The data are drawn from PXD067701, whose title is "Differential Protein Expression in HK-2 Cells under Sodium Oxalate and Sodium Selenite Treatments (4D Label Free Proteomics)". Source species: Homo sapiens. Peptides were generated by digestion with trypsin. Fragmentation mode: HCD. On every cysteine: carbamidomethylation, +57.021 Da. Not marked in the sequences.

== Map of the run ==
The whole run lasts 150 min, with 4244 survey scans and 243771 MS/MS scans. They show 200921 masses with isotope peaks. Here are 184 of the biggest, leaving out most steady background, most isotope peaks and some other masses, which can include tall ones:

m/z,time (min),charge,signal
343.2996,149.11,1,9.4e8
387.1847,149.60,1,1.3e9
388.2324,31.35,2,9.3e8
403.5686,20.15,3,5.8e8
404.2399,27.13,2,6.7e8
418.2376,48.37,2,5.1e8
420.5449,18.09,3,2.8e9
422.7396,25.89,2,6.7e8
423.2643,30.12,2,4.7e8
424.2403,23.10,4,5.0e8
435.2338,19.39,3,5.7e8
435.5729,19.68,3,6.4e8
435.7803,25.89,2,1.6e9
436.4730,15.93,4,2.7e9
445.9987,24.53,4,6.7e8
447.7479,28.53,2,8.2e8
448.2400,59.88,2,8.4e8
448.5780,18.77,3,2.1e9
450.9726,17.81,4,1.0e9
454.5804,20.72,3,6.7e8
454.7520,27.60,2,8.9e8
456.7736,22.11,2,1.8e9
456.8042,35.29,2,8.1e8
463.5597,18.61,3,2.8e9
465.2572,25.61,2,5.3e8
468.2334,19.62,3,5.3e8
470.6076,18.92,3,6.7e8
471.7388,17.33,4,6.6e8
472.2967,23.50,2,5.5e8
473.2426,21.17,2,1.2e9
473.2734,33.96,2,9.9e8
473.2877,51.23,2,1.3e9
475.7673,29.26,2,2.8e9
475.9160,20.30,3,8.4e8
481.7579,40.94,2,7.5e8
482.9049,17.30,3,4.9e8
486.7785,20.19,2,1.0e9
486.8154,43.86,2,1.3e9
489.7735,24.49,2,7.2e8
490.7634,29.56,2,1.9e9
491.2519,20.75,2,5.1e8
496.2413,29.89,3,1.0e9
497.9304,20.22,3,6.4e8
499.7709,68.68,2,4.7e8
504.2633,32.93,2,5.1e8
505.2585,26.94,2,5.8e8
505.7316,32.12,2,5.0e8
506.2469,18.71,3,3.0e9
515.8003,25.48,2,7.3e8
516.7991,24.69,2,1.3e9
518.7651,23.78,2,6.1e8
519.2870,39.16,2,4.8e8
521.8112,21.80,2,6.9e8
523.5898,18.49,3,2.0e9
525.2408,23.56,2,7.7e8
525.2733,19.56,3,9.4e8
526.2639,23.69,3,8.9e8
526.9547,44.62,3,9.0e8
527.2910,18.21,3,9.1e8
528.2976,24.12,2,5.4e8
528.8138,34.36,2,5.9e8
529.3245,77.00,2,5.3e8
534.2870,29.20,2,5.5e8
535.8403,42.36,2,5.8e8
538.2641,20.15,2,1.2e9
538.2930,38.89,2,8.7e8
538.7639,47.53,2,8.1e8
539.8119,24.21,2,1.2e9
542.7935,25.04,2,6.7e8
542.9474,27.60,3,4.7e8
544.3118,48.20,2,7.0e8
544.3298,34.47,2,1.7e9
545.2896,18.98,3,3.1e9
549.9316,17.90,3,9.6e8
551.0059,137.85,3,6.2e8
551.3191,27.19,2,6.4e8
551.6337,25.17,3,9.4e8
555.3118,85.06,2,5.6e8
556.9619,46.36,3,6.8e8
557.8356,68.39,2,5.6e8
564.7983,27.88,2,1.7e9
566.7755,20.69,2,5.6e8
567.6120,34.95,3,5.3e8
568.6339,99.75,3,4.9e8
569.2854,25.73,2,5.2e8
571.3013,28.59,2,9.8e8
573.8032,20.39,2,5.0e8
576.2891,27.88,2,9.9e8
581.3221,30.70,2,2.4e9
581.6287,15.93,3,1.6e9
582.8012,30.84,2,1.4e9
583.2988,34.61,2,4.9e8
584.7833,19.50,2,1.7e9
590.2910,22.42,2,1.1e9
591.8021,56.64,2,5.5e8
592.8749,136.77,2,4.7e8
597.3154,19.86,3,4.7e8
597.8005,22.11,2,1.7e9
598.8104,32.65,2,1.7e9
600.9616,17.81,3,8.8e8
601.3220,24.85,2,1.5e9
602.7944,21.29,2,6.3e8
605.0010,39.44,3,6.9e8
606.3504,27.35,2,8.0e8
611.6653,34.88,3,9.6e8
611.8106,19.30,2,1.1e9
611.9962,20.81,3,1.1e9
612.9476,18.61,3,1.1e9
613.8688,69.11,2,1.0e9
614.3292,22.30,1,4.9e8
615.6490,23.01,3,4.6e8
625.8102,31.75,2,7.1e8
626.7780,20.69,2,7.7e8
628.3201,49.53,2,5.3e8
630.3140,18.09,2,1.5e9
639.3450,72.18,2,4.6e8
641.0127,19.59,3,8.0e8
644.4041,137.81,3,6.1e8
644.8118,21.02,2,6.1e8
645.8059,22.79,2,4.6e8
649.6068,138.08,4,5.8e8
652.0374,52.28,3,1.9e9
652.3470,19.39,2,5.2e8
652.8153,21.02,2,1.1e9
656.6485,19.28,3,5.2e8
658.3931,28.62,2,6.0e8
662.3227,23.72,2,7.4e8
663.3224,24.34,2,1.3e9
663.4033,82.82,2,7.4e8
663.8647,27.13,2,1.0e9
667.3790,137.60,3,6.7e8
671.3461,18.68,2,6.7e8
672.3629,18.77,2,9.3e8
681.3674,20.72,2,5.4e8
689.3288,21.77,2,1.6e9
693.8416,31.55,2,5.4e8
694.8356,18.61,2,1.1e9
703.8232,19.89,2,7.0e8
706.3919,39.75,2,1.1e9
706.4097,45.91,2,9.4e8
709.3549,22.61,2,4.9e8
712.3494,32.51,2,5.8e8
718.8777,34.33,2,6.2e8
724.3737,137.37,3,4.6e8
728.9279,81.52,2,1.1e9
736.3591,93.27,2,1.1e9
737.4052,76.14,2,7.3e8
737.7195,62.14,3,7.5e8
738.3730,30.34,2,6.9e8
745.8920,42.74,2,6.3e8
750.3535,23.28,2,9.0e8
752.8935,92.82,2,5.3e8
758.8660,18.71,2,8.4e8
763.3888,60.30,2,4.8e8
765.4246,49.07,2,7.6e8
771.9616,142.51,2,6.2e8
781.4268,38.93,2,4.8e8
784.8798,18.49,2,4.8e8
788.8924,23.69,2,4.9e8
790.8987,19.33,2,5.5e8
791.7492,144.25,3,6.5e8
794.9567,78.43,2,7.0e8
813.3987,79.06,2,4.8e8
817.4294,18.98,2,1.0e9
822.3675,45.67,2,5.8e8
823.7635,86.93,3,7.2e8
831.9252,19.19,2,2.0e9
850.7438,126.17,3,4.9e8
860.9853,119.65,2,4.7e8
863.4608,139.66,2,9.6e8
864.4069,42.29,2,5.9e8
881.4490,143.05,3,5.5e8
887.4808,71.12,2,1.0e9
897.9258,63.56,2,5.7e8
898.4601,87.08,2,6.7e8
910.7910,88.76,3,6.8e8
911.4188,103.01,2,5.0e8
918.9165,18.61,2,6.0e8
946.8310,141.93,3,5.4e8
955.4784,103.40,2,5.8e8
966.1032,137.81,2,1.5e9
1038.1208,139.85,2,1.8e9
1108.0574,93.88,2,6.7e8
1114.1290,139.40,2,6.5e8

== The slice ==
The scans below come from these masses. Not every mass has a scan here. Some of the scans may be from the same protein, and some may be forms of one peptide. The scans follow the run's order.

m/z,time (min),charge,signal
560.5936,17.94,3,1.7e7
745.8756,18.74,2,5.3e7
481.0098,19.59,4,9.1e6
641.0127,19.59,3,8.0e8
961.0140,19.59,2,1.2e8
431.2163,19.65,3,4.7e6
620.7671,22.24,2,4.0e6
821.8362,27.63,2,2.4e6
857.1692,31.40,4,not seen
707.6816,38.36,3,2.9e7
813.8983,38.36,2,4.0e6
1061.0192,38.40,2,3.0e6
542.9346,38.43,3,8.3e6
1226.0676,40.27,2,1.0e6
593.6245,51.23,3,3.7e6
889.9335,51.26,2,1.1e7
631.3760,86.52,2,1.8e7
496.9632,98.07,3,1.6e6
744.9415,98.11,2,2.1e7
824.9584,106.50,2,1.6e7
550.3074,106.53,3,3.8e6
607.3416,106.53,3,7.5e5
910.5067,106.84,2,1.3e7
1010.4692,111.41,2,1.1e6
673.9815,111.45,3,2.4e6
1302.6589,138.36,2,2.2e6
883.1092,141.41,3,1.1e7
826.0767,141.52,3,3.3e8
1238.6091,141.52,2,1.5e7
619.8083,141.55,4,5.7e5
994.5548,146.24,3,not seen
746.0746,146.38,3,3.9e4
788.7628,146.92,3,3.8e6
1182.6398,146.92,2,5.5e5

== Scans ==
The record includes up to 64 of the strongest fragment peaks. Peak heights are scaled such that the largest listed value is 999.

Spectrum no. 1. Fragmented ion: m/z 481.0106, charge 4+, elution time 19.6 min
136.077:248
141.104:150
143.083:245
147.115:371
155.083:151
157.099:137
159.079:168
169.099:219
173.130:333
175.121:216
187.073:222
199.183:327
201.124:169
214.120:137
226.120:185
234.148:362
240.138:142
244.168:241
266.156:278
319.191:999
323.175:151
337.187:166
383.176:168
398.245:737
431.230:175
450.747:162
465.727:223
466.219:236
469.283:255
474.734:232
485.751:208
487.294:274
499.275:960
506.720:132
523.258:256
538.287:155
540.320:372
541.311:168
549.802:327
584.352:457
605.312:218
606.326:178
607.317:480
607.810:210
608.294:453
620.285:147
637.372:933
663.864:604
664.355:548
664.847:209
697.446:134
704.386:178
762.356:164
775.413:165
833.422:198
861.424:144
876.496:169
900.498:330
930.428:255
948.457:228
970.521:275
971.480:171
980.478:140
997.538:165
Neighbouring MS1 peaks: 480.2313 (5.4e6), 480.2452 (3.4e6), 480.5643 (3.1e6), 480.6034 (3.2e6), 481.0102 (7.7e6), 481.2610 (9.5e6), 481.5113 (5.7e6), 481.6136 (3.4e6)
Rank 1: GSTHPQPGVSPPAAPAAPGPK
Confidence in the match: 99%
Source protein: Glutaminase kidney isoform, mitochondrial (GLS, O94925)
Ions assigned: 147.115 (y1), 244.168 (y2), 398.245 (y4), 469.283 (y5), 540.320 (y6), 637.372 (y7), 319.191 (y7^2), 876.496 (y10), 383.176 (b4), 608.294 (b6), 762.356 (b8), 861.424 (b9), 948.457 (b10), 474.734 (b10^2), 523.258 (b11^2), 607.317 (b13^2), 930.428 (b10-H2O), 465.727 (b10-H2O^2), 466.219 (b10-NH3^2), 226.120 (int(APG)), 240.138 (int(PAA)), 323.175 (int(PQP)), 337.187 (int(PPAA))

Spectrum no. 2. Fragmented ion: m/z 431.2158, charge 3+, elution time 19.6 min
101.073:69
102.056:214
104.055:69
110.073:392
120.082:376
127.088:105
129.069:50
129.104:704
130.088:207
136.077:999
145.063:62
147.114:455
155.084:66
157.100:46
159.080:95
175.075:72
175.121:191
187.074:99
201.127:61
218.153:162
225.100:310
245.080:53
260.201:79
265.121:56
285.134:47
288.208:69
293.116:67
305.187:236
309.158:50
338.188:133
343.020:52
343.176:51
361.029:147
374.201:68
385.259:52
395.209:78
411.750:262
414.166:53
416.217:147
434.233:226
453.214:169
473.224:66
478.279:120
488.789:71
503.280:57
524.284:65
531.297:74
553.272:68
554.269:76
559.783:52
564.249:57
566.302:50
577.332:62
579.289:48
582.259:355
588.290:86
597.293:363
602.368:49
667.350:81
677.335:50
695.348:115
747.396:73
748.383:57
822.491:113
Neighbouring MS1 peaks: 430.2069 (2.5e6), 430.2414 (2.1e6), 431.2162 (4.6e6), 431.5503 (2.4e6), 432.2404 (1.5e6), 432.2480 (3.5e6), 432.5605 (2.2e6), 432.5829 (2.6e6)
Rank 1: SHIDELYESAK
Confidence in the match: 99%
Source protein: Glutaminase kidney isoform, mitochondrial (GLS, O94925)
Ions assigned: 147.114 (y1), 218.153 (y2), 305.187 (y3), 434.233 (y4), 597.293 (y5), 225.100 (b2), 338.188 (b3), 453.214 (b4), 582.259 (b5), 695.348 (b6), 129.104 (y1-H2O), 130.088 (y1-NH3), 201.127 (y2-NH3), 416.217 (y4-H2O), 579.289 (y5-H2O), 564.249 (b5-H2O), 677.335 (b6-H2O), 667.350 (a6), 159.080 (int(SA)), 245.080 (int(DE)), 265.121 (int(YE-CO)), 293.116 (int(YE)), 102.056 (imm E), 110.073 (imm H), 136.077 (imm Y)

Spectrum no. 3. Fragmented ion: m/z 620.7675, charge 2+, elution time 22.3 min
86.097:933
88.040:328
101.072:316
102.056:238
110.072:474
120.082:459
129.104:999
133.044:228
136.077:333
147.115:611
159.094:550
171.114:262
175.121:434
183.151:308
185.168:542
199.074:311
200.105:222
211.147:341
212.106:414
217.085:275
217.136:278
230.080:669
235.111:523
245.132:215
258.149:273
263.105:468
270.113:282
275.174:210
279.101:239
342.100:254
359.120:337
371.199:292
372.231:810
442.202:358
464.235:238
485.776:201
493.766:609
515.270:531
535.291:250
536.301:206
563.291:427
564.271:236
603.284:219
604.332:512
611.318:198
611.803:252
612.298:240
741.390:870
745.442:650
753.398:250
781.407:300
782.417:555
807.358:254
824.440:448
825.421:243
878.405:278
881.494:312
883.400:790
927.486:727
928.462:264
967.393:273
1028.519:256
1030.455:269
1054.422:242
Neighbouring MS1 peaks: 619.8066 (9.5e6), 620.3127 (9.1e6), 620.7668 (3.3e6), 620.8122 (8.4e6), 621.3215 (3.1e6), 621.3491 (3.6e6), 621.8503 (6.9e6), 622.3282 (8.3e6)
Rank 1: WSCSADEVMR
Confidence in the match: 70%
Source protein: Heterogeneous nuclear ribonucleoprotein H2 (HNRNPH2, P55795), if the peptide is right
Ions assigned: 175.121 (y1), 807.358 (y7), 967.393 (y8), 1054.422 (y9), 88.040 (imm D), 102.056 (imm E), 133.044 (imm C(cam)), 159.094 (imm W)

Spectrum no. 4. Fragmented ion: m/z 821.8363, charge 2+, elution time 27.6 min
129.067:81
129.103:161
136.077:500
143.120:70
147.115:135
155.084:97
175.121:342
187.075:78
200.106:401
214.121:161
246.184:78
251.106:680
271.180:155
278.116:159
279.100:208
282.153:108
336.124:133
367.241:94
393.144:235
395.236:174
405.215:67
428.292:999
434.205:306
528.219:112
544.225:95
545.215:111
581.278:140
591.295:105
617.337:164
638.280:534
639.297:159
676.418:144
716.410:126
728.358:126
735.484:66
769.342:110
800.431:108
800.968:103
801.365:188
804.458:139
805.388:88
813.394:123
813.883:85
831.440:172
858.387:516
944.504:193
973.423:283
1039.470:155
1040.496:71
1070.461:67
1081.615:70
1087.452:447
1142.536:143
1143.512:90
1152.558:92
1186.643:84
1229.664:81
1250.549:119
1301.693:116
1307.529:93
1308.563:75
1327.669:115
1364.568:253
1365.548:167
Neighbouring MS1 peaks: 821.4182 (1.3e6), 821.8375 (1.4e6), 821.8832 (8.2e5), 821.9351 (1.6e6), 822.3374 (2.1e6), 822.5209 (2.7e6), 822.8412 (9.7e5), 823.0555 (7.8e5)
Rank 1: DYGGYNDGYGFGSDR
Confidence in the match: 99%
Source protein: Heterogeneous nuclear ribonucleoprotein H2 (HNRNPH2, P55795)
Ions assigned: 175.121 (y1), 434.205 (y4), 581.278 (y5), 801.365 (y7), 858.387 (y8), 973.423 (y9), 1087.452 (y10), 544.225 (y10^2), 1307.529 (y12), 1364.568 (y13), 279.100 (b2), 336.124 (b3), 393.144 (b4), 251.106 (a2), 278.116 (int(YN)), 136.077 (imm Y)

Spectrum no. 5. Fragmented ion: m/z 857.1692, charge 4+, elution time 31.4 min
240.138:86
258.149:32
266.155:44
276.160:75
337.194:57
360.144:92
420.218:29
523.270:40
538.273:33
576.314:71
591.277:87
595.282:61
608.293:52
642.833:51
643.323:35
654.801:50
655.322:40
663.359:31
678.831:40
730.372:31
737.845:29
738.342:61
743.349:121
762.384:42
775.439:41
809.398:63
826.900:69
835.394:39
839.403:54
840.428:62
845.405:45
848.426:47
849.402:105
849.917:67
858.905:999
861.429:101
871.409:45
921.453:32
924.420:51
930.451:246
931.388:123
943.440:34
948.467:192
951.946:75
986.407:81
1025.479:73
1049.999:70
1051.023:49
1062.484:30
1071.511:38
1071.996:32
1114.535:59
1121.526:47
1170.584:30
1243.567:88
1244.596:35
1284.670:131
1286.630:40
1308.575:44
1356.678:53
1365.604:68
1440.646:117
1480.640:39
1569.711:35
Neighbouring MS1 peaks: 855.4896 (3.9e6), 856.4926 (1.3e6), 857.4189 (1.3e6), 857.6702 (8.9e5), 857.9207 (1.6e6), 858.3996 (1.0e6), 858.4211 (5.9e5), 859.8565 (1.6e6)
Rank 1: GSTHPQPGVSPPAAPAAPGPK[+43.0058]DGPGETDAFGNSEGK
Confidence in the match: 35%
Source protein: Glutaminase kidney isoform, mitochondrial (GLS, O94925), if the peptide is right
Ions assigned: 420.218 (y4), 591.277 (y6), 738.342 (y7), 809.398 (y8), 924.420 (y9), 1025.479 (y10), 1308.575 (y13), 654.801 (y13^2), 1365.604 (y14), 1480.640 (y15), 951.946 (y19^2), 1071.511 (y22^2), 608.293 (b6), 861.429 (b9), 948.467 (b10), 523.270 (b11^2), 1284.670 (b14), 642.833 (b14^2), 762.384 (b17^2), 943.440 (y19-NH3^2), 1062.484 (y22-H2O^2), 930.451 (b10-H2O), 1051.023 (b23-NH3^2), 240.138 (int(PAA)), 266.155 (int(PPA))

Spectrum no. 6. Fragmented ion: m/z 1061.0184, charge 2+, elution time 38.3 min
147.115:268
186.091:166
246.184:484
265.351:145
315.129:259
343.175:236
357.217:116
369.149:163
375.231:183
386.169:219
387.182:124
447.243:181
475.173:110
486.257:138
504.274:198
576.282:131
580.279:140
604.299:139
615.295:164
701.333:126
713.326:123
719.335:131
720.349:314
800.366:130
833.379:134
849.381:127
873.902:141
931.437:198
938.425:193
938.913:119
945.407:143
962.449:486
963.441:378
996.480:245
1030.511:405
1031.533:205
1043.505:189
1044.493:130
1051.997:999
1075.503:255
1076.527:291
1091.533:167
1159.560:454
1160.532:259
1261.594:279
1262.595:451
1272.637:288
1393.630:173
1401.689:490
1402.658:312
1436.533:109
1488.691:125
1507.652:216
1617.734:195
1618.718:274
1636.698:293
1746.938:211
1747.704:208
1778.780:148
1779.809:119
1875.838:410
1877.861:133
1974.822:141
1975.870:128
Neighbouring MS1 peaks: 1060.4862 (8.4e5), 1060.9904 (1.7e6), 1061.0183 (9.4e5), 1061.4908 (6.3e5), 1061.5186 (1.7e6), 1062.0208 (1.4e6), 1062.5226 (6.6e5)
Rank 1: EGRPSGEAFVELESEEEVK
Confidence in the match: 99%
Source protein: Heterogeneous nuclear ribonucleoprotein H2 (HNRNPH2, P55795)
Ions assigned: 147.115 (y1), 246.184 (y2), 375.231 (y3), 504.274 (y4), 720.349 (y6), 849.381 (y7), 962.449 (y8), 1091.533 (y9), 996.480 (y18^2), 343.175 (b3), 713.326 (b7), 931.437 (b9), 1030.511 (b10), 1159.560 (b11), 580.279 (b11^2), 1272.637 (b12), 1401.689 (b13), 701.333 (b13^2), 1488.691 (b14), 1617.734 (b15), 873.902 (b16^2), 1875.838 (b17), 938.425 (b17^2), 357.217 (y3-H2O), 486.257 (y4-H2O), 615.295 (y5-H2O), 800.366 (b15-H2O^2), 1051.997 (parent-H2O^2), 475.173 (int(ESEE))

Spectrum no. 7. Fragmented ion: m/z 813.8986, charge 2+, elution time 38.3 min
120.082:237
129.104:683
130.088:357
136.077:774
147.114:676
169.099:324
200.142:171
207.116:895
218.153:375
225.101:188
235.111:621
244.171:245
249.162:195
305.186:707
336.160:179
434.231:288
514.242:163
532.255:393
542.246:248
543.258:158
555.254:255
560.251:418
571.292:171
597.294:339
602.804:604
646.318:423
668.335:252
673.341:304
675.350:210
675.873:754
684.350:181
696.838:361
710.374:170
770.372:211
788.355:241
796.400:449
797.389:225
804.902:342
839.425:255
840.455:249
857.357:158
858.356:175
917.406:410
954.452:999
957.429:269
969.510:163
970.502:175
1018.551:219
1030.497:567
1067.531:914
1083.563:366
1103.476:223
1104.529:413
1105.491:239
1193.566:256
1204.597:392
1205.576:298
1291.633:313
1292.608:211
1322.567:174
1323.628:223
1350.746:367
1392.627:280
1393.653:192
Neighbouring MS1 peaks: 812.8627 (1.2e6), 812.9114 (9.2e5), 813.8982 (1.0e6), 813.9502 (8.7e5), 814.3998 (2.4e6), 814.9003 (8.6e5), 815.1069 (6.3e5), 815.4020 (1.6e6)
Relative to scan 2, this peptide measures about 335.16 Da heavier. Recurring here: scan 2's y1, y2, y3, y4 and y5. Moved by the same mass: scan 2's b2 to 560.251 (b5 here), b3 to 673.341 (b6 here), b4 to 788.355 (b7 here), b5 to 917.406 (b8 here), b6 to 1030.497 (b9 here).
Rank 1: SFTSHIDELYESAK
Confidence in the match: 99%
Source protein: Glutaminase kidney isoform, mitochondrial (GLS, O94925)
Ions assigned: 147.114 (y1), 218.153 (y2), 305.186 (y3), 434.231 (y4), 597.294 (y5), 710.374 (y6), 839.425 (y7), 954.452 (y8), 1067.531 (y9), 1204.597 (y10), 602.804 (y10^2), 1291.633 (y11), 646.318 (y11^2), 696.838 (y12^2), 770.372 (y13^2), 235.111 (b2), 336.160 (b3), 560.251 (b5), 673.341 (b6), 788.355 (b7), 917.406 (b8), 1030.497 (b9), 1193.566 (b10), 129.104 (y1-H2O), 130.088 (y1-NH3), 200.142 (y2-H2O), 542.246 (b5-H2O), 207.116 (a2), 532.255 (a5), 225.101 (int(SH)), 120.082 (imm F), 136.077 (imm Y)

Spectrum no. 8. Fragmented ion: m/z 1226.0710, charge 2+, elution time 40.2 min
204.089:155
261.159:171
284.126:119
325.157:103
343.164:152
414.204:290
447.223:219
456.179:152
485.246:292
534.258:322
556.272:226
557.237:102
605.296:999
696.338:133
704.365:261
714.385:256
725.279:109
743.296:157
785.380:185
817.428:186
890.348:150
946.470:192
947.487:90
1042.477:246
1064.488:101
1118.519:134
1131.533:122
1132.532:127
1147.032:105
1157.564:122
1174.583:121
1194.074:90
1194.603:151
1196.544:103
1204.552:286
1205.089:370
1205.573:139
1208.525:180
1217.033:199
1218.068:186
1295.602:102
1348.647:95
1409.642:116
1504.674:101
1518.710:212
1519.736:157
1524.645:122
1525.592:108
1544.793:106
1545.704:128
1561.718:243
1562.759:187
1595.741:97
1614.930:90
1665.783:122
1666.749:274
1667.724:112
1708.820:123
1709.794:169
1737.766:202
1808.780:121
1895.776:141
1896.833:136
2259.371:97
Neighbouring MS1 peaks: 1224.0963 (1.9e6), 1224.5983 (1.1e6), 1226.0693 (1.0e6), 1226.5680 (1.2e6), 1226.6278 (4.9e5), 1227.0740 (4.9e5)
Rank 1: DGPGETDAFGNSEGK[+43.0058]ELVASGENK
Confidence in the match: 40%
Source protein: Glutaminase kidney isoform, mitochondrial (GLS, O94925), if the peptide is right
Ions assigned: 261.159 (y2), 447.223 (y4), 534.258 (y5), 605.296 (y6), 704.365 (y7), 817.428 (y8), 946.470 (y9), 1174.583 (y11), 1561.718 (y15), 1708.820 (y16), 456.179 (b5), 743.296 (b8), 890.348 (b9), 1157.564 (y11-NH3), 1131.533 (y22-NH3^2), 725.279 (b8-H2O), 1217.033 (parent-H2O^2), 284.126 (int(PGE))

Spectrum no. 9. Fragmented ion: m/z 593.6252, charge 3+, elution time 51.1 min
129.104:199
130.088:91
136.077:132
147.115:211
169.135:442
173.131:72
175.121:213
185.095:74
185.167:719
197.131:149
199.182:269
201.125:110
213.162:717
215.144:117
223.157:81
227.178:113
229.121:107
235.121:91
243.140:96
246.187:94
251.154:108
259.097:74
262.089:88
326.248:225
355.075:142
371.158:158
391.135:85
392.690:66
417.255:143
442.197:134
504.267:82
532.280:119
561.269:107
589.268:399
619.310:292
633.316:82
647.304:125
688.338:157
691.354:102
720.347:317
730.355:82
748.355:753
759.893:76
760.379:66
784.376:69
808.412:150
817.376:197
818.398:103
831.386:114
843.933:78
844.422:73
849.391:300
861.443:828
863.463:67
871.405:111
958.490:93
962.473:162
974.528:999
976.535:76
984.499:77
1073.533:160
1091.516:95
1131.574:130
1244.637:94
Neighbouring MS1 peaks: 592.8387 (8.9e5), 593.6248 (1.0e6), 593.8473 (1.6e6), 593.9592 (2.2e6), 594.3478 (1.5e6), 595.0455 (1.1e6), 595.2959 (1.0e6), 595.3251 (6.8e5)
Relative to scan 6, the neutral mass is about 342.17 Da lighter. Recurring here: that scan's y1, y2, y4, y6, y7 and y9. Shifted by that mass: scan 6's b7 to 371.158 (b4 here), b9 to 589.268 (b6 here), b10 to 688.338 (b7 here), b11 to 817.376 (b8 here).
Rank 1: PSGEAFVELESEEEVK
Confidence in the match: 99%
Source protein: Heterogeneous nuclear ribonucleoprotein H2 (HNRNPH2, P55795)
Ions assigned: 147.115 (y1), 246.187 (y2), 504.267 (y4), 633.316 (y5), 720.347 (y6), 849.391 (y7), 962.473 (y8), 1091.516 (y9), 185.095 (b2), 371.158 (b4), 442.197 (b5), 589.268 (b6), 688.338 (b7), 817.376 (b8), 129.104 (y1-H2O), 130.088 (y1-NH3), 831.386 (y7-H2O), 760.379 (y13-H2O^2), 561.269 (a6)

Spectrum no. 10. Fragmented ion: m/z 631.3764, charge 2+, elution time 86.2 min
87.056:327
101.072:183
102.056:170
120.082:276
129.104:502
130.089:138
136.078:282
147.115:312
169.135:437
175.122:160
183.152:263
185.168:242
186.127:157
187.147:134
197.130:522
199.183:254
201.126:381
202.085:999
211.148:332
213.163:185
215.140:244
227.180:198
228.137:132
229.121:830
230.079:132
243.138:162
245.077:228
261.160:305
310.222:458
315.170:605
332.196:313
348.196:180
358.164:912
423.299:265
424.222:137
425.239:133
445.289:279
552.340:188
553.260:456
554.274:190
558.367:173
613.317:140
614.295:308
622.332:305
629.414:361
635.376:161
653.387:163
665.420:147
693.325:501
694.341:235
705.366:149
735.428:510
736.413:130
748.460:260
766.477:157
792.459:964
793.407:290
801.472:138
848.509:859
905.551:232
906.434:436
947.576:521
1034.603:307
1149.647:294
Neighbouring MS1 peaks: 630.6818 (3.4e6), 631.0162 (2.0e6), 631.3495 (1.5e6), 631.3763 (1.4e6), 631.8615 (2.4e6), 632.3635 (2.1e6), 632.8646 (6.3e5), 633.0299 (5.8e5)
Rank 1: SNIVLLTQAFR
Confidence in the match: 99%
Source protein: Glutaminase kidney isoform, mitochondrial (GLS, O94925) (or a close relative)
Ions assigned: 175.122 (y1), 622.332 (y5), 735.428 (y6), 848.509 (y7), 947.576 (y8), 202.085 (b2), 315.170 (b3), 87.056 (imm N), 101.072 (imm Q), 120.082 (imm F)

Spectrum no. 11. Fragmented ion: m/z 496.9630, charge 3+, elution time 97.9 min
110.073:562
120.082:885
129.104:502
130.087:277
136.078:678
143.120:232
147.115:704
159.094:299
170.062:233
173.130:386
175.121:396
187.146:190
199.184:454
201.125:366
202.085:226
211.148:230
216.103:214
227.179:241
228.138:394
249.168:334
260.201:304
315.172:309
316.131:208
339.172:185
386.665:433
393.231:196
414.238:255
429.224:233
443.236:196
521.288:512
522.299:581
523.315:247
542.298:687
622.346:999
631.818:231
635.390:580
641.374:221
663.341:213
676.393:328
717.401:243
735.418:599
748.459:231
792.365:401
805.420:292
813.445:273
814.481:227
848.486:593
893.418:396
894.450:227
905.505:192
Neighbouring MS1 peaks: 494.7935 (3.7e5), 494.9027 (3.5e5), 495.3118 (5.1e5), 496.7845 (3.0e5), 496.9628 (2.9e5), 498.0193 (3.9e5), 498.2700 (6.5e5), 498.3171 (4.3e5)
Compared with scan 10, this peptide measures about 227.13 Da heavier. Recurring here: scan 10's y1, y5 and y6. Moved by the same mass: scan 10's b3 to 542.298 (b5 here).
Rank 1: VQSNIVLLTQAFR
Confidence in the match: 99%
Source protein: Glutaminase kidney isoform, mitochondrial (GLS, O94925)
Ions assigned: 175.121 (y1), 393.231 (y3), 521.288 (y4), 622.346 (y5), 735.418 (y6), 848.486 (y7), 228.138 (b2), 315.172 (b3), 542.298 (b5), 641.374 (b6), 717.401 (y6-H2O), 414.238 (int(SNIV)), 120.082 (imm F)

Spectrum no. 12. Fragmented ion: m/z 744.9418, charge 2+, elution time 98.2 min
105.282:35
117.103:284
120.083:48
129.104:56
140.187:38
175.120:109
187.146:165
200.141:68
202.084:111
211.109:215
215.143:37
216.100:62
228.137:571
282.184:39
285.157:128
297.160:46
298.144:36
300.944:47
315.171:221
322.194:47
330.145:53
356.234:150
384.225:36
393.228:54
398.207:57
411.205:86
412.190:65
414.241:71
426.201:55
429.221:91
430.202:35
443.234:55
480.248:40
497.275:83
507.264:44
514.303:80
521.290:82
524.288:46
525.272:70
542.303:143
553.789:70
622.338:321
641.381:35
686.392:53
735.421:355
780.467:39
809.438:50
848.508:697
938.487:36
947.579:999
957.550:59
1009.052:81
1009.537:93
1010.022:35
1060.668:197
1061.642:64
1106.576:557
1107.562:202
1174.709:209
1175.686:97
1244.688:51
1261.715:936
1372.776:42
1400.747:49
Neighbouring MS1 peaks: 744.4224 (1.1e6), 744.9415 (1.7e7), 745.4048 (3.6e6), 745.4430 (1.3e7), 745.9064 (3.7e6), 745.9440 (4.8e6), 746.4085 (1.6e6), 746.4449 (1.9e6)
The same neutral mass as scan 11, at another charge and at about the same time. Shared peaks include scan 11's b3, b5, b6, y1, y3, y4, y5 and y6.
Rank 1: VQSNIVLLTQAFR
Confidence in the match: 99%
Source protein: Glutaminase kidney isoform, mitochondrial (GLS, O94925)
Ions assigned: 175.120 (y1), 322.194 (y2), 393.228 (y3), 521.290 (y4), 622.338 (y5), 735.421 (y6), 848.508 (y7), 947.579 (y8), 1060.668 (y9), 1174.709 (y10), 228.137 (b2), 315.171 (b3), 429.221 (b4), 542.303 (b5), 641.381 (b6), 1372.776 (y12-NH3), 686.392 (y12-H2O^2), 211.109 (b2-NH3), 297.160 (b3-H2O), 298.144 (b3-NH3), 411.205 (b4-H2O), 412.190 (b4-NH3), 524.288 (b5-H2O), 525.272 (b5-NH3), 200.141 (a2), 514.303 (a5), 187.146 (int(LT-CO)), 202.084 (int(SN)), 215.143 (int(LT)), 216.100 (int(QS)), 330.145 (int(QSN)), 414.241 (int(SNIV)), 120.083 (imm F)

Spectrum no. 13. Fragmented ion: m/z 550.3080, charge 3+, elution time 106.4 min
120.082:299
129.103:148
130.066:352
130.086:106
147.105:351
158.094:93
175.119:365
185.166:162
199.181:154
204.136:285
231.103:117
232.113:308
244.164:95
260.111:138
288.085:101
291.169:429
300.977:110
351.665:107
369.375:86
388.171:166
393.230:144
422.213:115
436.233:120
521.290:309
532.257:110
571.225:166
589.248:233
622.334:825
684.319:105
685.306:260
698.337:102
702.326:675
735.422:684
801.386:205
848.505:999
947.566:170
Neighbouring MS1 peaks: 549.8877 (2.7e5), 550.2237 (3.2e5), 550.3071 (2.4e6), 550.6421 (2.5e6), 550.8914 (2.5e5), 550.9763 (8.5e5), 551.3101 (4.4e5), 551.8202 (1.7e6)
Relative to scan 12, the neutral mass is about 160.03 Da heavier. Shared peaks include scan 12's y1, y3, y4, y5, y6, y7 and y8. Shifted by that mass: scan 12's b2 to 388.171 (b3 here), b4 to 589.248 (b5 here), b5 to 702.326 (b6 here).
Rank 1: CVQSNIVLLTQAFR
Confidence in the match: 99%
Source protein: Glutaminase kidney isoform, mitochondrial (GLS, O94925)
Ions assigned: 175.119 (y1), 393.230 (y3), 521.290 (y4), 622.334 (y5), 735.422 (y6), 848.505 (y7), 947.566 (y8), 260.111 (b2), 388.171 (b3), 589.248 (b5), 702.326 (b6), 801.386 (b7), 158.094 (y1-NH3), 571.225 (b5-H2O), 684.319 (b6-H2O), 685.306 (b6-NH3), 232.113 (a2), 120.082 (imm F)

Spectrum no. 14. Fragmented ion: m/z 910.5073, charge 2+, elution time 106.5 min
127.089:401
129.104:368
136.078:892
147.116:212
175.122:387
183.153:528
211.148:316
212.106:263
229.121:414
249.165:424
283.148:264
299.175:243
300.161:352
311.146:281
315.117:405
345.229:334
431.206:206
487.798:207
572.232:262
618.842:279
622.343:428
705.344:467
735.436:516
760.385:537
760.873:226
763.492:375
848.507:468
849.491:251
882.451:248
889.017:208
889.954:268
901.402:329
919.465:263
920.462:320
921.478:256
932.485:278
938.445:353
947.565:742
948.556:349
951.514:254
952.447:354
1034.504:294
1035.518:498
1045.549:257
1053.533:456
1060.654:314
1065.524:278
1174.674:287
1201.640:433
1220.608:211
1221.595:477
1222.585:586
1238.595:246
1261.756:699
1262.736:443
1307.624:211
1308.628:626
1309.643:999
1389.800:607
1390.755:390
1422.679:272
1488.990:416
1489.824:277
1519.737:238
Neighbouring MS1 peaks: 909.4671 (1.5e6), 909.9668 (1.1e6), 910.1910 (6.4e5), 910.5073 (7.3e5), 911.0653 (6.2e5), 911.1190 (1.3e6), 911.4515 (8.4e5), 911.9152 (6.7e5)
Compared with scan 13, the neutral mass is about 171.10 Da heavier. The peaks in common include that scan's y1, y5, y7 and y8. Moved by the same mass: that scan's b2 to 431.206 (b3 here).
Rank 1: K[+43.0058]CVQSNIVLLTQAFR
Confidence in the match: 90%
Source protein: Glutaminase kidney isoform, mitochondrial (GLS, O94925)
Ions assigned: 175.122 (y1), 622.343 (y5), 848.507 (y7), 947.565 (y8), 1060.654 (y9), 1174.674 (y10), 1261.756 (y11), 1389.800 (y12), 431.206 (b3), 315.117 (b2-NH3)

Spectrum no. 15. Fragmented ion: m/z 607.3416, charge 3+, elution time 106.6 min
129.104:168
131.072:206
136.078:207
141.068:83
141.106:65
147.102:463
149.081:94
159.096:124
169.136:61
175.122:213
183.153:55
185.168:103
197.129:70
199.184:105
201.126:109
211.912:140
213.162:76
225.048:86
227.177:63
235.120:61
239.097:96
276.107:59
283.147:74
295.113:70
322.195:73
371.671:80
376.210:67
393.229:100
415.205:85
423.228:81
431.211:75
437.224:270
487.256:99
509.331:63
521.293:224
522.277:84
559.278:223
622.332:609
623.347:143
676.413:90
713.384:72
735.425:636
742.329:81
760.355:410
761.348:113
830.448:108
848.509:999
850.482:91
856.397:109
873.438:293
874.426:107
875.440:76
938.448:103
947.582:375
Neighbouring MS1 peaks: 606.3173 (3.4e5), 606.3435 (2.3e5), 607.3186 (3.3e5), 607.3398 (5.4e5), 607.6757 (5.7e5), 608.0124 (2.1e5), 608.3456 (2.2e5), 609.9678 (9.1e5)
Rank 1: K[+43.0058]CVQSNIVLLTQAFR
Confidence in the match: 45%
Other candidates: [+43.0058]-KCVQSNIVLLTQAFR, 35%
Source protein: Glutaminase kidney isoform, mitochondrial (GLS, O94925), if the peptide is right
Ions assigned under the best match: 175.122 (y1), 322.195 (y2), 393.229 (y3), 521.293 (y4), 622.332 (y5), 735.425 (y6), 848.509 (y7), 947.582 (y8), 431.211 (b3), 559.278 (b4), 760.355 (b6), 873.438 (b7), 437.224 (b7^2), 376.210 (y3-NH3), 742.329 (b6-H2O), 371.671 (b6-H2O^2), 856.397 (b7-NH3), 185.168 (int(IV-CO)), 199.184 (int(LL-CO)), 213.162 (int(IV)), 227.177 (int(LL))

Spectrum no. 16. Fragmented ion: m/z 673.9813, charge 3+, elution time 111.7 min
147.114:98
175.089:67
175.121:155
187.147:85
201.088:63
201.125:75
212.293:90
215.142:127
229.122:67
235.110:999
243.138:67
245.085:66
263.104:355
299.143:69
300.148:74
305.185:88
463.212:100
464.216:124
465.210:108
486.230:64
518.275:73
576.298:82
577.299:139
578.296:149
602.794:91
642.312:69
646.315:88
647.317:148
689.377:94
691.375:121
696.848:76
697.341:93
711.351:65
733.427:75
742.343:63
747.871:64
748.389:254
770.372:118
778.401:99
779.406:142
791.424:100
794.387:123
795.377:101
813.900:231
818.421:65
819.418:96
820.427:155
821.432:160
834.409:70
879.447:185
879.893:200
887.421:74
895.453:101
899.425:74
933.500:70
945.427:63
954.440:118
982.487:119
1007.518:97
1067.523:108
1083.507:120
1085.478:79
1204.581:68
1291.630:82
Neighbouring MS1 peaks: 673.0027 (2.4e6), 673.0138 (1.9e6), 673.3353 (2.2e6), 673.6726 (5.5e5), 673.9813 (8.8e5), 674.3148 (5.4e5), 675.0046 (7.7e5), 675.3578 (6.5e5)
Compared with scan 7, the neutral mass is about 393.14 Da heavier. The peaks in common include that scan's y8, y9, y10, y10^2, y11, y11^2, y12^2 and y13^2.
Rank 1: DFMSFTSHIDELYESAK
Confidence in the match: 99%
Source protein: Glutaminase kidney isoform, mitochondrial (GLS, O94925)
Ions assigned: 147.114 (y1), 305.185 (y3), 299.143 (y5^2), 954.440 (y8), 1067.523 (y9), 1204.581 (y10), 602.794 (y10^2), 1291.630 (y11), 646.315 (y11^2), 696.848 (y12^2), 770.372 (y13^2), 813.900 (y14^2), 263.104 (b2), 201.125 (y2-NH3), 235.110 (a2)

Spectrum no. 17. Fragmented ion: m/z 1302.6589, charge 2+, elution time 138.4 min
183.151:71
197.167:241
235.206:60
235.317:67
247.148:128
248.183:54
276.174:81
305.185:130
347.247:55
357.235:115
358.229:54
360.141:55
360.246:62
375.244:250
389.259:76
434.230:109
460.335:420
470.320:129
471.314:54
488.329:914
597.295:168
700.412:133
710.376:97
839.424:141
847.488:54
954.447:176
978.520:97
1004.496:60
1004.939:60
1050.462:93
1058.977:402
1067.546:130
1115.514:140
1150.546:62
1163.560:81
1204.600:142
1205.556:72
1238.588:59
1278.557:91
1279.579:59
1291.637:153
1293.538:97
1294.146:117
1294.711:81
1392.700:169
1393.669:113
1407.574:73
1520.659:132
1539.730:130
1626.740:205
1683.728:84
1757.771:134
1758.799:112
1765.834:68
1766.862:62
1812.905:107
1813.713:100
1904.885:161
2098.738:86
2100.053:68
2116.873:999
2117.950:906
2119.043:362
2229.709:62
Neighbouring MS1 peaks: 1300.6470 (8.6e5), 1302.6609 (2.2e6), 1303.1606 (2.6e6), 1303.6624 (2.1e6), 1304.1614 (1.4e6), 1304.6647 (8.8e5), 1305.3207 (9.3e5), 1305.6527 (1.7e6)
Relative to scan 16, this peptide measures about 584.38 Da heavier. Shared peaks include that scan's y3, y8, y9, y10 and y11. Moved by the same mass: that scan's b2 to 847.488 (b7 here).
Rank 1: KFVIPDFMSFTSHIDELYESAK
Confidence in the match: 99%
Source protein: Glutaminase kidney isoform, mitochondrial (GLS, O94925)
Ions assigned: 305.185 (y3), 434.230 (y4), 597.295 (y5), 710.376 (y6), 839.424 (y7), 954.447 (y8), 1067.546 (y9), 1204.600 (y10), 1291.637 (y11), 1392.700 (y12), 1539.730 (y13), 1626.740 (y14), 1757.771 (y15), 1904.885 (y16), 1058.977 (y18^2), 1115.514 (y19^2), 1238.588 (y21^2), 276.174 (b2), 375.244 (b3), 488.329 (b4), 700.412 (b6), 847.488 (b7), 978.520 (b8), 1765.834 (b15), 1004.496 (b17^2), 1150.546 (b19^2), 1050.462 (y18-NH3^2), 357.235 (b3-H2O), 470.320 (b4-H2O), 347.247 (a3), 460.335 (a4), 1294.146 (parent-NH3^2), 247.148 (int(FV))

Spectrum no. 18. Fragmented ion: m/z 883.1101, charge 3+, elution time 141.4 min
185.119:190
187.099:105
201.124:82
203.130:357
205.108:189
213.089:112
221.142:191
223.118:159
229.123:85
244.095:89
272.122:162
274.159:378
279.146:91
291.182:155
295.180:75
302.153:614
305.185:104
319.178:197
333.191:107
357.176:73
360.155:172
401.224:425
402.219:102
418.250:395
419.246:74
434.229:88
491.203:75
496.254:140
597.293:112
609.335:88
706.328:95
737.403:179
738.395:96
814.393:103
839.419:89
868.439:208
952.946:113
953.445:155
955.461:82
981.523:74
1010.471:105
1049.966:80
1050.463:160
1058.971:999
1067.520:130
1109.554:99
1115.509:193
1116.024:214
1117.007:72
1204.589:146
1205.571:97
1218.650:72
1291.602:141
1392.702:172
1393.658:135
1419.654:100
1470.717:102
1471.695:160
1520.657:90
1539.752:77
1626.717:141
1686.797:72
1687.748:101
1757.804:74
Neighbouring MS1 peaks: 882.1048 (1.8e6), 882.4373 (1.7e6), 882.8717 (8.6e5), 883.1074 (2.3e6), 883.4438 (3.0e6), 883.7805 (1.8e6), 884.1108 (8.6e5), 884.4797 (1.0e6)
Relative to scan 17, the neutral mass is about 43.01 Da heavier. Shared peaks include that scan's y4, y5, y7, y10, y13, y15, y18^2 and y19^2. Shifted by that mass: that scan's b2 to 319.178, b3 to 418.250.
Rank 1: K[+43.0058]FVIPDFMSFTSHIDELYESAK
Confidence in the match: 90%
Source protein: Glutaminase kidney isoform, mitochondrial (GLS, O94925)
Ions assigned: 305.185 (y3), 434.229 (y4), 597.293 (y5), 839.419 (y7), 1067.520 (y9), 1204.589 (y10), 1291.602 (y11), 1539.752 (y13), 1757.804 (y15), 952.946 (y16^2), 1010.471 (y17^2), 1058.971 (y18^2), 1115.509 (y19^2), 319.178 (b2), 418.250 (b3), 201.124 (y2-NH3), 1049.966 (y18-H2O^2), 1050.463 (y18-NH3^2), 302.153 (b2-NH3), 401.224 (b3-NH3), 291.182 (a2), 213.089 (int(PD)), 360.155 (int(PDF)), 491.203 (int(PDFM)), 953.445 (y16^2 13C)

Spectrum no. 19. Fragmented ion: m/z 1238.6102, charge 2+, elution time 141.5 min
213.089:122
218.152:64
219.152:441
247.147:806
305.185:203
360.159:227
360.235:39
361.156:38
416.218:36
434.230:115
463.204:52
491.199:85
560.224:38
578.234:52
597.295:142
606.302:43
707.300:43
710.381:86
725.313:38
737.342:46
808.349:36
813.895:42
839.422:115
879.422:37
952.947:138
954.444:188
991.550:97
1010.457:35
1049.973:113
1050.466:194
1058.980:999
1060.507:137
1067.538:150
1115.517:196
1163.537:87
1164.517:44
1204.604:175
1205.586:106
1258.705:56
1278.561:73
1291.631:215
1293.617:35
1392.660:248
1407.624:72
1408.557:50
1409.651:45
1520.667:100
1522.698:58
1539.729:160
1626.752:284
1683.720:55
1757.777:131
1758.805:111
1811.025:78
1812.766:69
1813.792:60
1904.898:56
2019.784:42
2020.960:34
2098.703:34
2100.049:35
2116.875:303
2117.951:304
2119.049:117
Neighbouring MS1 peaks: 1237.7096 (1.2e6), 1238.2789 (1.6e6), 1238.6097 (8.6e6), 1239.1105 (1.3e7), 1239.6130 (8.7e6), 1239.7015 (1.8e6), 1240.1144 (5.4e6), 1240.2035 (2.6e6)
Relative to scan 17, the neutral mass is about 128.10 Da lighter. The peaks in common include that scan's y10, y11, y13, y14, y15, y16, y18^2 and y19^2. Shifted by that mass: scan 17's b3 to 247.147 (b2 here), b4 to 360.235 (b3 here).
Rank 1: FVIPDFMSFTSHIDELYESAK
Confidence in the match: 99%
Source protein: Glutaminase kidney isoform, mitochondrial (GLS, O94925)
Ions assigned: 218.152 (y2), 305.185 (y3), 434.230 (y4), 597.295 (y5), 710.381 (y6), 839.422 (y7), 954.444 (y8), 1067.538 (y9), 1204.604 (y10), 1291.631 (y11), 1392.660 (y12), 1539.729 (y13), 1626.752 (y14), 813.895 (y14^2), 1757.777 (y15), 879.422 (y15^2), 1904.898 (y16), 952.947 (y16^2), 1010.457 (y17^2), 1058.980 (y18^2), 1115.517 (y19^2), 247.147 (b2), 360.235 (b3), 1409.651 (b12), 416.218 (y4-H2O), 1522.698 (y13-NH3), 1049.973 (y18-H2O^2), 1050.466 (y18-NH3^2), 219.152 (a2), 213.089 (int(PD)), 360.159 (int(PDF)), 491.199 (int(PDFM)), 578.234 (int(PDFMS))

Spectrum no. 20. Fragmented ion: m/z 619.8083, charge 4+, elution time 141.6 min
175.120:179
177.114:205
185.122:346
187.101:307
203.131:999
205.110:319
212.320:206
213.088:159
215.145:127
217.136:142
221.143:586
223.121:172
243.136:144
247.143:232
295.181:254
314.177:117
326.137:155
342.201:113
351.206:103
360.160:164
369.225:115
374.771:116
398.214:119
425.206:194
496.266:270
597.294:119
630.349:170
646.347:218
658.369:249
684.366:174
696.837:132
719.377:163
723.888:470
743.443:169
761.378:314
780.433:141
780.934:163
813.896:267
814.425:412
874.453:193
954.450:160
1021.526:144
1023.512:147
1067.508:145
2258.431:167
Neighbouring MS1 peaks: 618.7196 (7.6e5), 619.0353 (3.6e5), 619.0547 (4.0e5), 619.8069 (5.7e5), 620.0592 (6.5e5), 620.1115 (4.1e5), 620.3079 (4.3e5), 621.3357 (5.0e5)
The same neutral mass as scan 19, in a different charge state and at about the same time. The peaks in common include that scan's b2, y5, y8 and y14^2.
Rank 1: FVIPDFMSFTSHIDELYESAK
Confidence in the match: 90%
Source protein: Glutaminase kidney isoform, mitochondrial (GLS, O94925)
Ions assigned: 597.294 (y5), 954.450 (y8), 1067.508 (y9), 696.837 (y12^2), 813.896 (y14^2), 247.143 (b2), 719.377 (b6), 761.378 (y13-H2O^2)

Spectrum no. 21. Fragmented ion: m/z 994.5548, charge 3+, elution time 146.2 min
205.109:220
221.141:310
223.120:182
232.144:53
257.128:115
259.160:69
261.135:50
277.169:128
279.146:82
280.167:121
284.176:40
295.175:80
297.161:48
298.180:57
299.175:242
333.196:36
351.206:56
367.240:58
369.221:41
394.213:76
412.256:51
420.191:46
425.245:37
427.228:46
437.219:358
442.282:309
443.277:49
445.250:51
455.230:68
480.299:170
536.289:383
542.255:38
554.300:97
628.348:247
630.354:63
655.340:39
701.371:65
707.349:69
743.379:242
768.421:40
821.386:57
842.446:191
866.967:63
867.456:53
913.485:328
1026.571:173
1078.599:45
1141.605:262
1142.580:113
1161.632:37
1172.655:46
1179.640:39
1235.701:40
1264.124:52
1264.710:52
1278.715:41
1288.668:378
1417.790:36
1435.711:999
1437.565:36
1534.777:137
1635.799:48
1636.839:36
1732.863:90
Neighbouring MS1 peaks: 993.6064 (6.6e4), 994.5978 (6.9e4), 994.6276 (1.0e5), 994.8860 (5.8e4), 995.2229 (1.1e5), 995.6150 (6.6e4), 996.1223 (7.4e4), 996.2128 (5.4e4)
Rank 1: QGLLPSLEDLLFYTIAEGQEK[+43.0058]IPVHK
Confidence in the match: 25%
Source protein: Glutaminase kidney isoform, mitochondrial (GLS, O94925), if the peptide is right
Ions assigned: 284.176 (y2), 480.299 (y4), 1078.599 (y9), 299.175 (b3), 412.256 (b4), 1179.640 (b11), 1161.632 (b11-H2O)

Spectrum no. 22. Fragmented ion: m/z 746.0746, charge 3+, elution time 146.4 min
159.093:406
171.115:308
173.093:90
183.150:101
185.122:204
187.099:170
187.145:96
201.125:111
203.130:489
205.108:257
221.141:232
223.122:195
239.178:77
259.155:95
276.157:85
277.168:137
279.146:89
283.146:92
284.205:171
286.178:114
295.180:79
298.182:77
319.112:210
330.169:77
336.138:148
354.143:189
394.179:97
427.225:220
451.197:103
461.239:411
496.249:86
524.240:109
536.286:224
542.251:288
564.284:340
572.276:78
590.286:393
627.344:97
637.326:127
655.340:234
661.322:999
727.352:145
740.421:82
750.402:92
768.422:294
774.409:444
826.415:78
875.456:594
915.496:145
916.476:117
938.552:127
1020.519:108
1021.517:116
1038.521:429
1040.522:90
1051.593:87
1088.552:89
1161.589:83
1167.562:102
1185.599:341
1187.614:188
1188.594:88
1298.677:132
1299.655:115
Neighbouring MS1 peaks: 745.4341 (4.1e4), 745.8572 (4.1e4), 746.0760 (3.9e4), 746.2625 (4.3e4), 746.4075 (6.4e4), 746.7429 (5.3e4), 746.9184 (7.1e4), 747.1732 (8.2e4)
Rank 1: GLLPSLEDLLFYTIAEGQEK
Confidence in the match: 99%
Source protein: Glutaminase kidney isoform, mitochondrial (GLS, O94925)
Ions assigned: 276.157 (y2), 461.239 (y4), 590.286 (y5), 661.322 (y6), 774.409 (y7), 875.456 (y8), 1038.521 (y9), 1185.599 (y10), 1298.677 (y11), 171.115 (b2), 572.276 (y5-H2O), 1020.519 (y9-H2O), 286.178 (int(TIA)), 298.182 (int(LPS)), 330.169 (int(SLE)), 427.225 (int(PSLE)), 542.251 (int(PSLED)), 655.340 (int(PSLEDL)), 1021.517 (y9-H2O 13C)

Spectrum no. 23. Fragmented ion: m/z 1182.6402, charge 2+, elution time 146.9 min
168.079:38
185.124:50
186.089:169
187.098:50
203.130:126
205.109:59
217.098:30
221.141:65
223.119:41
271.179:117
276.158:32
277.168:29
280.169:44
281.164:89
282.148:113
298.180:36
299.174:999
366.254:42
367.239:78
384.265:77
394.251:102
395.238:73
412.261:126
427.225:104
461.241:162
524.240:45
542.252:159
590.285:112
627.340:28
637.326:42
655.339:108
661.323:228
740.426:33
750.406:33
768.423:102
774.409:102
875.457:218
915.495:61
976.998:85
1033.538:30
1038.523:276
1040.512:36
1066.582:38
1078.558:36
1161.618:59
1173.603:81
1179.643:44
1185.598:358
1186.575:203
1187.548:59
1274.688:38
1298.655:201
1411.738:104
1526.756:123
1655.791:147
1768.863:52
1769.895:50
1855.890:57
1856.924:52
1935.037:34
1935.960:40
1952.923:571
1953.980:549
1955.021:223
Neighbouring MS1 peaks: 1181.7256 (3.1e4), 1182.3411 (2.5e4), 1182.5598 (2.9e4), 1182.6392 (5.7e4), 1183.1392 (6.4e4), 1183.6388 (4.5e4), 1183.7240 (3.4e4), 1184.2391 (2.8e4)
Against scan 22, this peptide measures about 128.06 Da heavier. Recurring here: that scan's y4, y5, y6, y7, y8, y9, y10 and y11. Shifted by that mass: scan 22's b2 to 299.174 (b3 here).
Rank 1: QGLLPSLEDLLFYTIAEGQEK
Confidence in the match: 99%
Source protein: Glutaminase kidney isoform, mitochondrial (GLS, O94925)
Ions assigned: 276.158 (y2), 461.241 (y4), 590.285 (y5), 661.323 (y6), 774.409 (y7), 875.457 (y8), 1038.523 (y9), 1185.598 (y10), 1298.655 (y11), 1411.738 (y12), 1526.756 (y13), 1655.791 (y14), 976.998 (y17^2), 1033.538 (y18^2), 186.089 (b2), 299.174 (b3), 412.261 (b4), 1066.582 (b10), 1179.643 (b11), 1935.960 (y17-NH3), 168.079 (b2-H2O), 281.164 (b3-H2O), 282.148 (b3-NH3), 394.251 (b4-H2O), 395.238 (b4-NH3), 271.179 (a3), 384.265 (a4), 1173.603 (parent-H2O^2), 280.169 (int(LPS-H2O)), 298.180 (int(LPS)), 427.225 (int(PSLE)), 542.252 (int(PSLED)), 655.339 (int(PSLEDL))

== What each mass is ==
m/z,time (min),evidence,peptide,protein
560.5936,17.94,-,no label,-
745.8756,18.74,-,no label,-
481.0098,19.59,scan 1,GSTHPQPGVSPPAAPAAPGPK,GLS
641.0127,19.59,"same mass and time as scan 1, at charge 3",GSTHPQPGVSPPAAPAAPGPK,GLS
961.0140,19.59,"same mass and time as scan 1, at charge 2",GSTHPQPGVSPPAAPAAPGPK,GLS
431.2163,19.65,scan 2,SHIDELYESAK,GLS
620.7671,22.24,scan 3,WSCSADEVMR (uncertain),"HNRNPH2, if the peptide is right"
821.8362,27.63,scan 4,DYGGYNDGYGFGSDR,HNRNPH2
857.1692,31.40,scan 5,GSTHPQPGVSPPAAPAAPGPK[+43.0058]DGPGETDAFGNSEGK (only a guess),"GLS, if the peptide is right"
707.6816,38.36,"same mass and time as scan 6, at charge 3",EGRPSGEAFVELESEEEVK,HNRNPH2
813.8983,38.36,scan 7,SFTSHIDELYESAK,GLS
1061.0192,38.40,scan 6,EGRPSGEAFVELESEEEVK,HNRNPH2
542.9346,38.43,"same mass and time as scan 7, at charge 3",SFTSHIDELYESAK,GLS
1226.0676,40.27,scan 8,DGPGETDAFGNSEGK[+43.0058]ELVASGENK (only a guess),"GLS, if the peptide is right"
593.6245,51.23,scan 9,PSGEAFVELESEEEVK,HNRNPH2
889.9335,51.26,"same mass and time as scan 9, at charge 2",PSGEAFVELESEEEVK,HNRNPH2
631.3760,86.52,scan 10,SNIVLLTQAFR,GLS (or a close relative)
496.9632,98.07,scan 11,VQSNIVLLTQAFR,GLS
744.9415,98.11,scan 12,VQSNIVLLTQAFR,GLS
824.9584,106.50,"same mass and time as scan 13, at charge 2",CVQSNIVLLTQAFR,GLS
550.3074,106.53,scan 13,CVQSNIVLLTQAFR,GLS
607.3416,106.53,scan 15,K[+43.0058]CVQSNIVLLTQAFR (only a guess),"GLS, if the peptide is right"
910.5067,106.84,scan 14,K[+43.0058]CVQSNIVLLTQAFR,GLS
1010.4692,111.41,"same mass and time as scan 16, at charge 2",DFMSFTSHIDELYESAK,GLS
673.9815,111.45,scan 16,DFMSFTSHIDELYESAK,GLS
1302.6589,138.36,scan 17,KFVIPDFMSFTSHIDELYESAK,GLS
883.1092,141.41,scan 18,K[+43.0058]FVIPDFMSFTSHIDELYESAK,GLS
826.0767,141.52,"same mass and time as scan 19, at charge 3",FVIPDFMSFTSHIDELYESAK,GLS
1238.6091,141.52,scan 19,FVIPDFMSFTSHIDELYESAK,GLS
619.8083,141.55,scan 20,FVIPDFMSFTSHIDELYESAK,GLS
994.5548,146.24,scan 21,QGLLPSLEDLLFYTIAEGQEK[+43.0058]IPVHK (only a guess),"GLS, if the peptide is right"
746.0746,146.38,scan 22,GLLPSLEDLLFYTIAEGQEK,GLS
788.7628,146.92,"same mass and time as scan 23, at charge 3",QGLLPSLEDLLFYTIAEGQEK,GLS
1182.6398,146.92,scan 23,QGLLPSLEDLLFYTIAEGQEK,GLS

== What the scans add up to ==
- Scans 1, 2, 7, 10, 11, 12, 13, 14, 16, 17, 18, 19, 20, 22 and 23: 12 peptides of Glutaminase kidney isoform, mitochondrial (GLS, O94925). These scans cover residues 86-106, 133-153, 202-216 and 218-239 of its 669 residues. 1 of the peptides could also come from a close relative. Scans 5, 8, 15 and 21 may belong here too.
- Scans 4, 6 and 9: 3 peptides of Heterogeneous nuclear ribonucleoprotein H2 (HNRNPH2, P55795). These scans cover residues 50-68 and 245-259 of its 449 residues. Scan 3 may belong here too.